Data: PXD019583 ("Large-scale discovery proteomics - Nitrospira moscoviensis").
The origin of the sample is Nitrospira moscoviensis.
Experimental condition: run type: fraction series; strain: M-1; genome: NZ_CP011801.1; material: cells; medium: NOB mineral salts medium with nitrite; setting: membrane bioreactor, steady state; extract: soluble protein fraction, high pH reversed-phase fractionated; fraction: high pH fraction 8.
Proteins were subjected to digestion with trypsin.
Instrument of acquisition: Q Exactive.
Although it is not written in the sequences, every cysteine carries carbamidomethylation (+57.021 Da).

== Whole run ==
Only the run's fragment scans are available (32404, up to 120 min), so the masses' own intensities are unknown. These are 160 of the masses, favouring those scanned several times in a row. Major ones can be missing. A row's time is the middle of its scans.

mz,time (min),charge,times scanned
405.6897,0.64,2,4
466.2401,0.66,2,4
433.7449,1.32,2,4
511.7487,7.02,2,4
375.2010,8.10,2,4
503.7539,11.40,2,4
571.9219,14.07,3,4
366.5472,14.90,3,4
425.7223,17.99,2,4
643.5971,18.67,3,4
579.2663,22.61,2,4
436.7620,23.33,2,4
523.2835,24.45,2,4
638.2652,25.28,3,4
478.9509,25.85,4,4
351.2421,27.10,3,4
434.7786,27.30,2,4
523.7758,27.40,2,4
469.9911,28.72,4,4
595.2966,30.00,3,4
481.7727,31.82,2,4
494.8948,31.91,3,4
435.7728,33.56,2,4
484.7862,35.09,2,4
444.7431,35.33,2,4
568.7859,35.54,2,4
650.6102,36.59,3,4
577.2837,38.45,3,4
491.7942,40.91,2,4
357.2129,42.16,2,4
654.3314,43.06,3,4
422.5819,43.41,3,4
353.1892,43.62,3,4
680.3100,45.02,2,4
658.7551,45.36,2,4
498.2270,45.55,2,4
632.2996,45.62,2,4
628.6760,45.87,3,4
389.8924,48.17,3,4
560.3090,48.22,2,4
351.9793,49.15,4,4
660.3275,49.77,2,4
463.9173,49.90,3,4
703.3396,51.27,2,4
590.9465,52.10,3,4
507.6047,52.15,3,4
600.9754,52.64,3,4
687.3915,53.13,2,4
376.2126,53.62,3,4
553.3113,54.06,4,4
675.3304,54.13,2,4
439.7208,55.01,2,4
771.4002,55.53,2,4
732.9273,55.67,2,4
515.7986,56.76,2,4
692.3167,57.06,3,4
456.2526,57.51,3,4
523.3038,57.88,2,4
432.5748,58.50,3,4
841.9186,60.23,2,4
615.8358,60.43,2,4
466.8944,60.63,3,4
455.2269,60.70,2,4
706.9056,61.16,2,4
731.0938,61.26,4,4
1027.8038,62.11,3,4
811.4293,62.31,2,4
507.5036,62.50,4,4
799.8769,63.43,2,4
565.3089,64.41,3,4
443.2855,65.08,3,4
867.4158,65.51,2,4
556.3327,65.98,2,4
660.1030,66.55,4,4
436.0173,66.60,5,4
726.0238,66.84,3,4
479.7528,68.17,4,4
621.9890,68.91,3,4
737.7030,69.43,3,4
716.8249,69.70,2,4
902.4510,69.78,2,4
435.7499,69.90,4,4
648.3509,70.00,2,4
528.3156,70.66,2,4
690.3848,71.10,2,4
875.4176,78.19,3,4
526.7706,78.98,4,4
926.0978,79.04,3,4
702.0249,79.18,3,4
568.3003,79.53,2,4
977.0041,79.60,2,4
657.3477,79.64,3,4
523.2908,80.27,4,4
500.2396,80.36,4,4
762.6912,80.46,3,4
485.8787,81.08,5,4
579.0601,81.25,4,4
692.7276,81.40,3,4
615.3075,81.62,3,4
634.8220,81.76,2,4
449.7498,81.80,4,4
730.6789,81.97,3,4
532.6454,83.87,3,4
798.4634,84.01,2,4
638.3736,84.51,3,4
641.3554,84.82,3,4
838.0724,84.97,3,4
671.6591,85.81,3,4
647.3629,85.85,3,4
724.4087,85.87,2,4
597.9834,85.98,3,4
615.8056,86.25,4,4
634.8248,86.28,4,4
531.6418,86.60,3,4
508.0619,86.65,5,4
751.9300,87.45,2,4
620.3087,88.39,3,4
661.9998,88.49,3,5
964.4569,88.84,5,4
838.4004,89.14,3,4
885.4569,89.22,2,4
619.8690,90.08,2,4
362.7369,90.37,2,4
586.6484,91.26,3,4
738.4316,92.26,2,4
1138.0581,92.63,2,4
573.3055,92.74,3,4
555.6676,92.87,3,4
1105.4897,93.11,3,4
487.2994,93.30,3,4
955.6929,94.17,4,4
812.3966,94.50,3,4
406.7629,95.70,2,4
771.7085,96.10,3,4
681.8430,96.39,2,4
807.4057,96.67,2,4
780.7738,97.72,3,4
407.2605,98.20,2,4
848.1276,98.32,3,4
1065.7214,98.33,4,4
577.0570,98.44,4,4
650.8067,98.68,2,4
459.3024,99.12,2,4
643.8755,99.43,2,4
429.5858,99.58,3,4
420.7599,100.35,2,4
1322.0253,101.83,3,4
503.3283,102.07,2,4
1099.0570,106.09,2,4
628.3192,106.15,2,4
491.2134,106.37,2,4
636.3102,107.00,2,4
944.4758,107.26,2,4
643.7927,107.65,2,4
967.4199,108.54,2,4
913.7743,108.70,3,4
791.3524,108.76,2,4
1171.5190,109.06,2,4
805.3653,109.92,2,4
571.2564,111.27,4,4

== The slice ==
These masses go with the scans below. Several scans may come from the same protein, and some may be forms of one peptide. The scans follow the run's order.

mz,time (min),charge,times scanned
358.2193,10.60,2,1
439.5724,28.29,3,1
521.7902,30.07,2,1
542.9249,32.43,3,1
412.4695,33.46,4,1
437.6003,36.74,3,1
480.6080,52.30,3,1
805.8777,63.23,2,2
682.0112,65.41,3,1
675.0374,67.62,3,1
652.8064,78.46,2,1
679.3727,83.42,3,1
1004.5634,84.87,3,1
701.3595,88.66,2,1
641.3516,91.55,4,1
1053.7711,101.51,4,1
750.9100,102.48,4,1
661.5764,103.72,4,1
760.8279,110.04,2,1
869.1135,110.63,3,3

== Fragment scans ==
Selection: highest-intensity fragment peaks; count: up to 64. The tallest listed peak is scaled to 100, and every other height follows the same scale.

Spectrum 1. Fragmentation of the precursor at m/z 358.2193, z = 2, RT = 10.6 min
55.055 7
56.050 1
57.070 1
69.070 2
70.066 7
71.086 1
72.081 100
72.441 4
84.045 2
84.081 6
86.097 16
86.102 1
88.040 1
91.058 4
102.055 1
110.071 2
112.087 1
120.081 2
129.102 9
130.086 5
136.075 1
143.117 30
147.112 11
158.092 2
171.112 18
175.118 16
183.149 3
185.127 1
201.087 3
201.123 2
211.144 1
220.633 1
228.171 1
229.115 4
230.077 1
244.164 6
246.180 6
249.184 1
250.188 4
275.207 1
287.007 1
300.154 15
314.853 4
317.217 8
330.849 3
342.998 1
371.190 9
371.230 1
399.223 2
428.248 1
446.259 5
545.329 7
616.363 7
Peak annotations: y1 (147.112), y2 (246.180), y3 (317.217), y4 (446.259), y5 (545.329), y6 (616.363), b2 (171.112), b4 (399.223), y1-H2O (129.102), y1-NH3 (130.086), y2-H2O (228.171), y4-H2O (428.248), a2 (143.117), a4 (371.230), internal EA (201.087), internal AVE (300.154), internal AVEA (371.190), V immonium (72.081), E-H2O immonium (84.045), K-NH3 immonium (84.081), E immonium (102.055)
Top hit: VAVEAVK [high]

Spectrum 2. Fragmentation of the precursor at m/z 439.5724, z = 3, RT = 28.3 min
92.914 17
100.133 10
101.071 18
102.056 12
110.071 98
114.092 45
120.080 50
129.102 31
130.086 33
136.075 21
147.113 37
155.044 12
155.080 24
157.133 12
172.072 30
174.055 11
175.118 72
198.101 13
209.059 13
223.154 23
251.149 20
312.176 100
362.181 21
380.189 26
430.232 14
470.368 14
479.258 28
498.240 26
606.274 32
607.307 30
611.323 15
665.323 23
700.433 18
Peak annotations: y1 (175.118), y2 (312.176), y4 (498.240), y5 (611.323), b2 (251.149), b3 (380.189), b4 (479.258), b3-H2O (362.181), a2 (223.154), Q immonium (101.071), E immonium (102.056), H immonium (110.071)
Top hit: HIEVQVLADHR [high]

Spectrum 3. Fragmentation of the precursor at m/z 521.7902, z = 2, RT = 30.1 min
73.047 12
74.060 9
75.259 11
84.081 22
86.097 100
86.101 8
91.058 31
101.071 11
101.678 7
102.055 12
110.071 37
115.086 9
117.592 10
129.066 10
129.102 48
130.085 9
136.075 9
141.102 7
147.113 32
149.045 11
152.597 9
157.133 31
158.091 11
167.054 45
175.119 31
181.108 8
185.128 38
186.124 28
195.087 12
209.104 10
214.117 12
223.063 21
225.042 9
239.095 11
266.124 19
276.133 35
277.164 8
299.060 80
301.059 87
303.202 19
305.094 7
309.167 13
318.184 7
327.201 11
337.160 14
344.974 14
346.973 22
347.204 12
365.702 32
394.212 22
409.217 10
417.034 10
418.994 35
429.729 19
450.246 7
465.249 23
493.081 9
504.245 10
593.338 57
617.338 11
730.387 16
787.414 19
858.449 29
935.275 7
Peak annotations: y1 (175.119), y3 (409.217), y5 (593.338), y6 (730.387), y6^2 (365.702), y7 (787.414), y7^2 (394.212), y8 (858.449), y8^2 (429.729), y9^2 (465.249), b2 (185.128), b5 (450.246), y1-NH3 (158.091), a2 (157.133), internal AGH (266.124), internal AAGH (337.160), L/I immonium (86.097), H immonium (110.071)
Top hit: LAAGHALSFR [high]

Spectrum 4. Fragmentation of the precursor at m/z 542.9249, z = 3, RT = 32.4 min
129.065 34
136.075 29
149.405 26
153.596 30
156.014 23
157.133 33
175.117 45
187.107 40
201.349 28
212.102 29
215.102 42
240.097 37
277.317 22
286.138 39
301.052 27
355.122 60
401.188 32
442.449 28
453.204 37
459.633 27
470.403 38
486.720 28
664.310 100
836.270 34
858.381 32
Peak annotations: y1 (175.117), y5 (664.310), y6^2 (401.188), y7 (858.381), y8^2 (486.720), b2-NH3 (240.097), b3-NH3 (355.122), b4-H2O (453.204), internal DV-CO (187.107), internal DV (215.102), internal DVA (286.138)
Top hit: QQDVALNGHSLECR [fairly high]

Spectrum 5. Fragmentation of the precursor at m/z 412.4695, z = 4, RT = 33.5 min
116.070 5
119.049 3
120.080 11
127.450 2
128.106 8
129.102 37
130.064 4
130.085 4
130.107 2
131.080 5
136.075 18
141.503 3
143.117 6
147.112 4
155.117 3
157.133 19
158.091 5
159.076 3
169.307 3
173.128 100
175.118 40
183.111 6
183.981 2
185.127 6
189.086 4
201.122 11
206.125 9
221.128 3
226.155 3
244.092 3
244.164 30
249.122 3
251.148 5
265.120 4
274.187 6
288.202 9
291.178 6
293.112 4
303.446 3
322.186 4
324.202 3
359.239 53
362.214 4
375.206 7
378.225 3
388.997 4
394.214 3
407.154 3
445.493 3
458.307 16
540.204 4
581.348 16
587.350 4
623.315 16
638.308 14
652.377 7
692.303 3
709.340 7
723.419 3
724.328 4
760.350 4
Peak annotations: y1 (175.118), y2 (274.187), y3^2 (206.125), y5 (581.348), y5^2 (291.178), y6 (652.377), y7 (723.419), y7^2 (362.214), b2 (201.122), y1-NH3 (158.091), y3-NH3 (394.214), b2-H2O (183.111), a2 (173.128), a3 (244.164), internal AI-CO (157.133), internal AI (185.127), internal IH (251.148), internal AIH (322.186)
Top hit: TVAIHSEADAAGLHVR [fairly high]

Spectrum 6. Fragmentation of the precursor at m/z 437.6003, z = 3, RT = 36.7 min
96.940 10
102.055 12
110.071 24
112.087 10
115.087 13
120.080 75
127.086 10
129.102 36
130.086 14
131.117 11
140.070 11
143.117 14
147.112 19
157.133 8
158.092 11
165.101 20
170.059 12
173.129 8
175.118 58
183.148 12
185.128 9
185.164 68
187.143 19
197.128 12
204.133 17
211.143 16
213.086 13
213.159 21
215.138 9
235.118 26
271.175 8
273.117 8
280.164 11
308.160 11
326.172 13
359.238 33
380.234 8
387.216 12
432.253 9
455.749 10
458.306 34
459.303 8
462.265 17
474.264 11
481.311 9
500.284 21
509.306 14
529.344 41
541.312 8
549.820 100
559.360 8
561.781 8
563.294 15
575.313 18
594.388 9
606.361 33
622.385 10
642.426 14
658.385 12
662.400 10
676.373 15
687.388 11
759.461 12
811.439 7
Peak annotations: y1 (175.118), y3 (359.238), y6 (658.385), y9^2 (500.284), y10^2 (549.820), y11^2 (606.361), b2 (213.159), y1-NH3 (158.092), y2-NH3 (271.175), y10-NH3^2 (541.312), a2 (185.164), E immonium (102.055), R-NH3 immonium (112.087)
Top hit: VLVANRGEIALR [high]

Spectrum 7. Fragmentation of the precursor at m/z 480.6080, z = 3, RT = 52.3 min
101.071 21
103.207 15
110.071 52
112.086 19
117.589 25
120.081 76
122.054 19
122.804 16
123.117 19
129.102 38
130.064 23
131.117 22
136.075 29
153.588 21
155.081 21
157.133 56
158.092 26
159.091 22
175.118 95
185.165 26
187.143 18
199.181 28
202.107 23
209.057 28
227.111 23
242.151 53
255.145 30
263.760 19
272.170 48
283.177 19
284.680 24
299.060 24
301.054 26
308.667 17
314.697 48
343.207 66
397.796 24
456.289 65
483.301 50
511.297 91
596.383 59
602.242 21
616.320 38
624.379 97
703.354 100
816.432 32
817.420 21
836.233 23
Peak annotations: y1 (175.118), y2 (272.170), y3 (343.207), y4 (456.289), y5 (616.320), y5^2 (308.667), y6 (703.354), y7 (816.432), b5 (511.297), b6 (624.379), y1-NH3 (158.092), y2-NH3 (255.145), b2-NH3 (227.111), a5 (483.301), a6 (596.383), internal PG (155.081), R-NH3 immonium (112.086)
Top hit: SRPGIILSCLAPR [high]

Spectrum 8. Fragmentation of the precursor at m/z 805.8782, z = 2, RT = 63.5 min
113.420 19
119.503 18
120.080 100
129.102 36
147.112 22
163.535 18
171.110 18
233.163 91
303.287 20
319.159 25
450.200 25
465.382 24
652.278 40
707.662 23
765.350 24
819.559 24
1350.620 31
Peak annotations: y1 (147.112), y3 (319.159), y4 (450.200), y6 (652.278), y7 (765.350), y13 (1350.620), y1-H2O (129.102), a2 (233.163), F immonium (120.080)
Top hit: FIGPTSENIAMMGDK [fairly high]

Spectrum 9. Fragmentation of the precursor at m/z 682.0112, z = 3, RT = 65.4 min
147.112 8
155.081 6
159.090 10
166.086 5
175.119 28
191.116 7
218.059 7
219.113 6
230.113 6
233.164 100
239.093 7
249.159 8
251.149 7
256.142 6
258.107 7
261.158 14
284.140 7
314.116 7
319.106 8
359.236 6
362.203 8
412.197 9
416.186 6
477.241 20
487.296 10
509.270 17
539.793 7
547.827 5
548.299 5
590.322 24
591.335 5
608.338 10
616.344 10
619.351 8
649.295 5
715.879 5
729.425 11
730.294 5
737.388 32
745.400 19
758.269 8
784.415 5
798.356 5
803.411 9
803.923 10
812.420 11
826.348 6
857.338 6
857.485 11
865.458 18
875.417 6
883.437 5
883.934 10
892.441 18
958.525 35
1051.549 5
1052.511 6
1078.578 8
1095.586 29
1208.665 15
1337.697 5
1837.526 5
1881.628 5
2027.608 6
Peak annotations: y1 (175.119), y3 (359.236), y4 (487.296), y5 (616.344), y6 (729.425), y7 (857.485), y8 (958.525), y9 (1095.586), y9^2 (548.299), y10 (1208.665), y11 (1337.697), y14^2 (812.420), y15^2 (892.441), b2 (261.158), y9-NH3 (1078.578), y9-NH3^2 (539.793), y14-H2O^2 (803.411), y14-NH3^2 (803.923), y15-H2O^2 (883.437), y15-NH3^2 (883.934), b11-H2O^2 (649.295), a2 (233.164), internal CG (218.059), internal TQ (230.113), internal LH (251.149), internal QE (258.107), internal CGT (319.106)
Top hit: FICGTQELHTQLEQAIR [high]

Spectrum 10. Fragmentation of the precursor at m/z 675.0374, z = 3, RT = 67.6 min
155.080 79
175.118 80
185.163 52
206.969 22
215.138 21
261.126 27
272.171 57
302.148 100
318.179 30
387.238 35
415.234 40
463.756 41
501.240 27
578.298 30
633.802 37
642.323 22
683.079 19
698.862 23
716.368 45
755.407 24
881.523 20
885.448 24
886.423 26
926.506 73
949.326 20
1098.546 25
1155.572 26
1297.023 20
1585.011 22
Peak annotations: y1 (175.118), y4 (501.240), y6 (716.368), y7^2 (415.234), y8 (926.506), y8^2 (463.756), y10 (1098.546), y11 (1155.572), y11^2 (578.298), y12^2 (642.323), y13^2 (698.862), y14^2 (755.407), y12-NH3^2 (633.802), a2 (185.163), internal PG (155.080), internal PGF (302.148), internal GFI (318.179)
Top hit: IVPGFIIQGGDPLSKNPDR [high]

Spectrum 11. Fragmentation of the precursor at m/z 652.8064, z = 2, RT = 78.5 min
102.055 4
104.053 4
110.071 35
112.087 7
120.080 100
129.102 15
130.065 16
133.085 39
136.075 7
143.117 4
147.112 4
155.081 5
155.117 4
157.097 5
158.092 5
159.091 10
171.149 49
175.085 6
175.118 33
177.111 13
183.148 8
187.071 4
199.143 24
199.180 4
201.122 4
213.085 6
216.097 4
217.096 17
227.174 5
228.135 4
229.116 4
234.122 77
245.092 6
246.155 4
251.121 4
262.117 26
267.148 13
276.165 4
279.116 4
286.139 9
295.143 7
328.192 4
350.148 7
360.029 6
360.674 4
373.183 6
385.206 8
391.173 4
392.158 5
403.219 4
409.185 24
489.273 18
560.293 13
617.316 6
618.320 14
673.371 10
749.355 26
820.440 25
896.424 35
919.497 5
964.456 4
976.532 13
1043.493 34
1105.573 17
Peak annotations: y1 (175.118), y2 (276.165), y4 (489.273), y5 (618.320), y6 (749.355), y7 (896.424), y8 (1043.493), b2 (262.117), b3 (409.185), y1-NH3 (158.092), y3-NH3 (373.183), b2-NH3 (245.092), b3-H2O (391.173), b3-NH3 (392.158), a2 (234.122), internal EV-CO (201.122), internal NT (216.097), internal EV (229.116), internal FM-CO (251.121), internal FF-CO (267.148), internal FM (279.116), internal FF (295.143), E immonium (102.055), M immonium (104.053), R-NH3 immonium (112.087), F immonium (120.080)
Top hit: NFFFMEVNTR [high]
Another precursor seems to contribute: VVEGVFLAGWAR/2 at m/z 652.36, with b2 (199.143), y2 (246.155), b4 (385.206), y5 (560.293), y6 (673.371), y7 (820.440), y9 (976.532), y10 (1105.573)

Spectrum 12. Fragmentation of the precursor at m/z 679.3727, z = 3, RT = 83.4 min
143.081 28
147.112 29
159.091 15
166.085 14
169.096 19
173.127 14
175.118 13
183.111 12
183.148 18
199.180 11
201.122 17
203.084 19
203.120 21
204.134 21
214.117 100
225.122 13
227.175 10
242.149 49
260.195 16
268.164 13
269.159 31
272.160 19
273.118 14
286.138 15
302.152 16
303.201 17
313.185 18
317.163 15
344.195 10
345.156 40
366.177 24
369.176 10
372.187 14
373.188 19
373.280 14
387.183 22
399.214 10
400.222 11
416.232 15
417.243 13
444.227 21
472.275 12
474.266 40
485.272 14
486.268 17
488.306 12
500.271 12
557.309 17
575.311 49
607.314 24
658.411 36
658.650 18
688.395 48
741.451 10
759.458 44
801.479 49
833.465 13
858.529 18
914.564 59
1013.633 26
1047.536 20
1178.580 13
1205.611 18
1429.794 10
Peak annotations: y1 (147.112), y2 (260.195), y3 (373.280), y4 (488.306), y6 (658.411), y7 (759.458), y8 (858.529), y13 (1429.794), b2 (242.149), b5 (607.314), b9 (1047.536), b10 (1178.580), y7-H2O (741.451), b2-NH3 (225.122), b7-H2O^2 (400.222), internal TGI (272.160), internal GID (286.138), internal VEH (366.177), internal TGID (387.183)
Top hit: IQVEHPITEMVTGIDLIK [high]
Another precursor seems to contribute: AAAMVLIITGNVGK/2 at m/z 679.39, with b2 (143.081), y2 (204.134), b3 (214.117), y3 (303.201), b4 (345.156), y4 (417.243), b5 (444.227), y5 (474.266), b6 (557.309), y6 (575.311), y7 (688.395), y8 (801.479), y9 (914.564), y10 (1013.633)

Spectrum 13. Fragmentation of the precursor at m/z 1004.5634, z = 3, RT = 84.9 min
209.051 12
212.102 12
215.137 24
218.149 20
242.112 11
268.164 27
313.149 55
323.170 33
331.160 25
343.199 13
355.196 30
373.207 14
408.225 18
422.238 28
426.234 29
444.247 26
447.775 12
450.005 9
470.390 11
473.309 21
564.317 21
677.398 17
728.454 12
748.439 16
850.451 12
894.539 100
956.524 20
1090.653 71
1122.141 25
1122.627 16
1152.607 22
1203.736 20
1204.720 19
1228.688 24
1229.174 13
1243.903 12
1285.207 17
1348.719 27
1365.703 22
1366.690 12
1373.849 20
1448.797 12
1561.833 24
Peak annotations: y2 (218.149), y5 (473.309), y10 (894.539), y10^2 (447.775), y12 (1090.653), y13 (1203.736), y15 (1373.849), b2 (215.137), b4 (373.207), b5 (444.247), b3-H2O (268.164), b4-H2O (355.196), b5-H2O (426.234), internal PGPA (323.170), internal TASA (331.160), internal TIQ (343.199), internal PGPAV (422.238)
Top hit: ITASAINVGSGTIQTSHGLLPVPGPAVAALAK [fairly high]

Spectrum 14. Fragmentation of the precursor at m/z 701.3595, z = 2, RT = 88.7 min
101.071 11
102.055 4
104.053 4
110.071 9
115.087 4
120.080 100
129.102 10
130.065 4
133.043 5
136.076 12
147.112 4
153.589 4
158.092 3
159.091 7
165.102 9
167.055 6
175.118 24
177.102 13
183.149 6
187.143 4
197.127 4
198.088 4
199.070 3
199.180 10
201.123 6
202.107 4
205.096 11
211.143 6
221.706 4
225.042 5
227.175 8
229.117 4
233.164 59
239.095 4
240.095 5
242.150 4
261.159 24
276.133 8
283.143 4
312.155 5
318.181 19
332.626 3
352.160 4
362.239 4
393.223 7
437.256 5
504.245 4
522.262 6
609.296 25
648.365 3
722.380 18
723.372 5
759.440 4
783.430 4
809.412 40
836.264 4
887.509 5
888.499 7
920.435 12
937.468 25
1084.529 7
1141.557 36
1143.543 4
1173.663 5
Peak annotations: y1 (175.118), y3 (393.223), y4 (522.262), y5 (609.296), y6 (722.380), y7 (809.412), y8 (937.468), y9 (1084.529), y10 (1141.557), b2 (261.159), b3 (318.181), y1-NH3 (158.092), y8-NH3 (920.435), a2 (233.164), internal FG-CO (177.102), internal SI (201.123), internal FG (205.096), internal FQ (276.133), Q immonium (101.071), E immonium (102.055), F immonium (120.080)
Top hit: LFGFQSISEFAR [high]

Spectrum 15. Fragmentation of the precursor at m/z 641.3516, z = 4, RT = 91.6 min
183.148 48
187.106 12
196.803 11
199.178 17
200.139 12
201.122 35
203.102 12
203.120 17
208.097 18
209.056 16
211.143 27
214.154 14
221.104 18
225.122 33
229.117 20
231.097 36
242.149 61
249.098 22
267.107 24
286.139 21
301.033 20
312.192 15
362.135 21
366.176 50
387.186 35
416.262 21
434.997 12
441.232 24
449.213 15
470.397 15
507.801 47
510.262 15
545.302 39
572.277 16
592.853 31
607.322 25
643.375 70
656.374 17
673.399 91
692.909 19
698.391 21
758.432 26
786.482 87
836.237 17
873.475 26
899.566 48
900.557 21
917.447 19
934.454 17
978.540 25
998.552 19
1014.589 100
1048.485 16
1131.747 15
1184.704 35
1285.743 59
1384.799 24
Relative to scan 12, this peptide measures about 526.28 Da heavier. Shared peaks include that scan's b2 and b5. Moved by the same mass: that scan's y1 to 673.399 (y5 here), y2 to 786.482 (y6 here), y3 to 899.566 (y7 here), y4 to 1014.589 (y8 here), y6 to 1184.704 (y10 here).
Peak annotations: y3 (416.262), y4 (545.302), y5 (673.399), y6 (786.482), y7 (899.566), y8 (1014.589), y8^2 (507.801), y10 (1184.704), y10^2 (592.853), y11 (1285.743), y11^2 (643.375), y12 (1384.799), y12^2 (692.909), y13^2 (758.432), y15^2 (873.475), y17^2 (978.540), y18^3 (698.391), b2 (242.149), b5 (607.322), y5-NH3 (656.374), b2-NH3 (225.122), a2 (214.154), internal PI-CO (183.148), internal VT (201.122), internal TE-CO (203.102), internal PI (211.143), internal VE (229.117), internal TE (231.097), internal EH-H2O (249.098), internal EH (267.107), internal GID (286.139), internal PIT (312.192), internal TEM (362.135), internal VEH (366.176), internal TGID (387.186), internal PITE (441.232), internal PITEM (572.277)
Top hit: IQVEHPITEMVTGIDLIKEQIR [high]

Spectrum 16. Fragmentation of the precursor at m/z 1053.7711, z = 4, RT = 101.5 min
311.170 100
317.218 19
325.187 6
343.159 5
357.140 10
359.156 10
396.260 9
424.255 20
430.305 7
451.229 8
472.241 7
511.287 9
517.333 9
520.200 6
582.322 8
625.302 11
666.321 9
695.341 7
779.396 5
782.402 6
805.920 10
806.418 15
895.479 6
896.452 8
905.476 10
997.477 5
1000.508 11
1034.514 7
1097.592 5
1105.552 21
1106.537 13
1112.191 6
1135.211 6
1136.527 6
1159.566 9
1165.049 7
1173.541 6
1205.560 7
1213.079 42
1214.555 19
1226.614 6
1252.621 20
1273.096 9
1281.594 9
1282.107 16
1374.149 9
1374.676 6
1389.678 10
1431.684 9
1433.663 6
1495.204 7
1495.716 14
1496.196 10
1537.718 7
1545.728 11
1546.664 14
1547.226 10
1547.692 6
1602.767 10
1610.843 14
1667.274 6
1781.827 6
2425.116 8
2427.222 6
Peak annotations: y3 (317.218), y4 (430.305), y5 (517.333), y8 (905.476), y9 (1034.514), y10 (1105.552), y11 (1252.621), y12 (1389.678), y12^2 (695.341), y22^2 (1213.079), y23^2 (1281.594), y28^2 (1495.204), y29^2 (1545.728), y32^3 (1135.211), b3 (325.187), y23-NH3^2 (1273.096), internal PNV (311.170), internal SAAE (359.156), internal IPNV (424.255), internal PNVLS (511.287), internal PNVLSA (582.322), y28^2 isotope (1495.716)
Top hit: NIPNVLSAAEITGADAIHPGYGFLSENAHFAEVCESIGIK [fairly high]

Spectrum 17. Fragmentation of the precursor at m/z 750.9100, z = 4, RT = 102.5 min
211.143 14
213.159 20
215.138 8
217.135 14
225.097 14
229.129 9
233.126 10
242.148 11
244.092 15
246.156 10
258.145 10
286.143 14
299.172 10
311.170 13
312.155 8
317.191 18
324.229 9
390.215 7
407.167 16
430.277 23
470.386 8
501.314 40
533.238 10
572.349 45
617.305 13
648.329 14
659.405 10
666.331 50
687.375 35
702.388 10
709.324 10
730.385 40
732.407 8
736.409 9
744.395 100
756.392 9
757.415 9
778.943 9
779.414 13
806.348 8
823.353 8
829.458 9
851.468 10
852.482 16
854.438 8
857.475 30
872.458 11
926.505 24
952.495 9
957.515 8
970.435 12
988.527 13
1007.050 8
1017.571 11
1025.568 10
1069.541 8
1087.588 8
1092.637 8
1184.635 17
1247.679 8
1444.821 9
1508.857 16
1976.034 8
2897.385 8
Peak annotations: y2 (246.156), y3 (317.191), y4 (430.277), y5 (501.314), y6 (572.349), y7 (687.375), y8 (744.395), y9 (857.475), y11 (1087.588), y12 (1184.635), b10 (988.527), b19^2 (957.515), b20^2 (1007.050), y2-NH3 (229.129), b8-H2O (756.392), internal GDA (244.092), internal LGS (258.145), internal QLG (299.172), internal PII (324.229), internal PGDH (407.167)
Top hit: AQLGSLGFTLVPGDHPIIPVMLGDAALAAR [fairly high]

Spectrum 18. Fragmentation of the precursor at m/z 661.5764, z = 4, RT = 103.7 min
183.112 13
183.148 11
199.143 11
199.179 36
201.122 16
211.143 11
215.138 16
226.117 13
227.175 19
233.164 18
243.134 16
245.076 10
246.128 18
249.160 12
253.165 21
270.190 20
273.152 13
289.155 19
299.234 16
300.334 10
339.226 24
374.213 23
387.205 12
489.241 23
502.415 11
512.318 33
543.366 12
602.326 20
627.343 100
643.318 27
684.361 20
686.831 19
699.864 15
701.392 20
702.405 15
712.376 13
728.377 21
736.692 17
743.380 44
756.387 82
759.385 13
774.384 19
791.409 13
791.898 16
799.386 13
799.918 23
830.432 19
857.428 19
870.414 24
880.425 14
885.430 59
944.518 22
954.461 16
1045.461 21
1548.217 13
Peak annotations: y12^2 (686.831), y13^2 (743.380), y14^2 (799.918), b2 (270.190), b4 (512.318), b5 (627.343), b6 (756.387), b7 (885.430), b8 (1045.461), y14-NH3^2 (791.409), b2-NH3 (253.165), internal CLI (387.205)
Top hit: LRIEDEECLILKEEDILGIFAS, carrying a calcium ion in place of two protons (+37.947 Da) at an undetermined site [low]

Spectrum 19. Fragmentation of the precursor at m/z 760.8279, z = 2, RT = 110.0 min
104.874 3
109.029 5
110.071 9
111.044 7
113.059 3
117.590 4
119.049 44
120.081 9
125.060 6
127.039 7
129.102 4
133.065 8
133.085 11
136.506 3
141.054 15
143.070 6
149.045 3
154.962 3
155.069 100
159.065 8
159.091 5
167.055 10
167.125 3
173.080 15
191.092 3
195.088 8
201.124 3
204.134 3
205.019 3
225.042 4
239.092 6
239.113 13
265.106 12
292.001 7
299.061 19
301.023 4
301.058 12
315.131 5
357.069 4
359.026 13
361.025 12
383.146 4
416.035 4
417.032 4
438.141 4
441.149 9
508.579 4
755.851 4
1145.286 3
Peak annotations: no assignments
Top hit: no confident match

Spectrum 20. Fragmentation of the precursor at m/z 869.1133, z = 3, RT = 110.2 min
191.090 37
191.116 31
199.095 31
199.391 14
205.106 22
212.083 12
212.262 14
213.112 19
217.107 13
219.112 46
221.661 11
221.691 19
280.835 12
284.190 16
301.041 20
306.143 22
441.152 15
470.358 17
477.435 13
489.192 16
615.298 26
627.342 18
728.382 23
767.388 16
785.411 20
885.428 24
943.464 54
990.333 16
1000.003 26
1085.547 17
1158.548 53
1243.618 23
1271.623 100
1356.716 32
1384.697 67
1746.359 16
Peak annotations: b5 (627.342), b7 (885.428), b9 (1158.548), b10 (1271.623), b11 (1384.697), b15^2 (943.464), b16^2 (1000.003), y3-H2O (306.143), a11 (1356.716)
Top hit: LRIEDEECLILKEEDILGIFAS [fairly high]

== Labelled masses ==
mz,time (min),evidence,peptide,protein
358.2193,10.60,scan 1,VAVEAVK,accC
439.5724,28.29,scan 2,HIEVQVLADHR,accC
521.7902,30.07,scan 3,LAAGHALSFR,accC
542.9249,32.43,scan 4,QQDVALNGHSLECR,accC
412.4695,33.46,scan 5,TVAIHSEADAAGLHVR,accC
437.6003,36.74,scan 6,VLVANRGEIALR,accC
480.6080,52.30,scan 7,SRPGIILSCLAPR,Putative nickel insertion protein (A0A0K2G7U4)
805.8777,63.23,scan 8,FIGPTSENIAMMGDK,accC
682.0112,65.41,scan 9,FICGTQELHTQLEQAIR,kbl
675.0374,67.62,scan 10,IVPGFIIQGGDPLSKNPDR,ppiC
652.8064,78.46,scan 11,NFFFMEVNTR,accC
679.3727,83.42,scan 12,IQVEHPITEMVTGIDLIK,accC
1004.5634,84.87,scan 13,ITASAINVGSGTIQTSHGLLPVPGPAVAALAK,Putative nickel insertion protein (A0A0K2G7U4)
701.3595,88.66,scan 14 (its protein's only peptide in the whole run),LFGFQSISEFAR,Uncharacterized protein (A0A0K2GCJ5) (rests on one peptide)
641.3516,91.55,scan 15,IQVEHPITEMVTGIDLIKEQIR,accC
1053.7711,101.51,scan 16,NIPNVLSAAEITGADAIHPGYGFLSENAHFAEVCESIGIK,accC
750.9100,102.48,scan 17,AQLGSLGFTLVPGDHPIIPVMLGDAALAAR,kbl
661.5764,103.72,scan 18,LRIEDEECLILKEEDILGIFAS with a calcium ion in place of two protons (+37.947 Da); the site is not settled (only a guess),"groS, if the peptide is right"
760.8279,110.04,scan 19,unknown,-
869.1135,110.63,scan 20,LRIEDEECLILKEEDILGIFAS,groS

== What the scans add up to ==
- Scans 1, 2, 3, 4, 5, 6, 8, 11, 12, 15 and 16: 11 peptides of Biotin carboxylase (accC, A0A0K2GCB2). These scans cover residues 5-16, 28-43, 62-116, 208-218, 258-264 and 283-338 of its 446 residues.
- Scans 7 and 13: 2 peptides of Putative nickel insertion protein (NITMOv2_0483, A0A0K2G7U4). These scans cover residues 146-177 and 291-303 of its 401 residues.
- Scans 9 and 17: 2 peptides of 2-amino-3-ketobutyrate coenzyme A ligase (kbl, A0A0K2GJ14). These scans cover residues 81-97 and 309-338 of its 396 residues.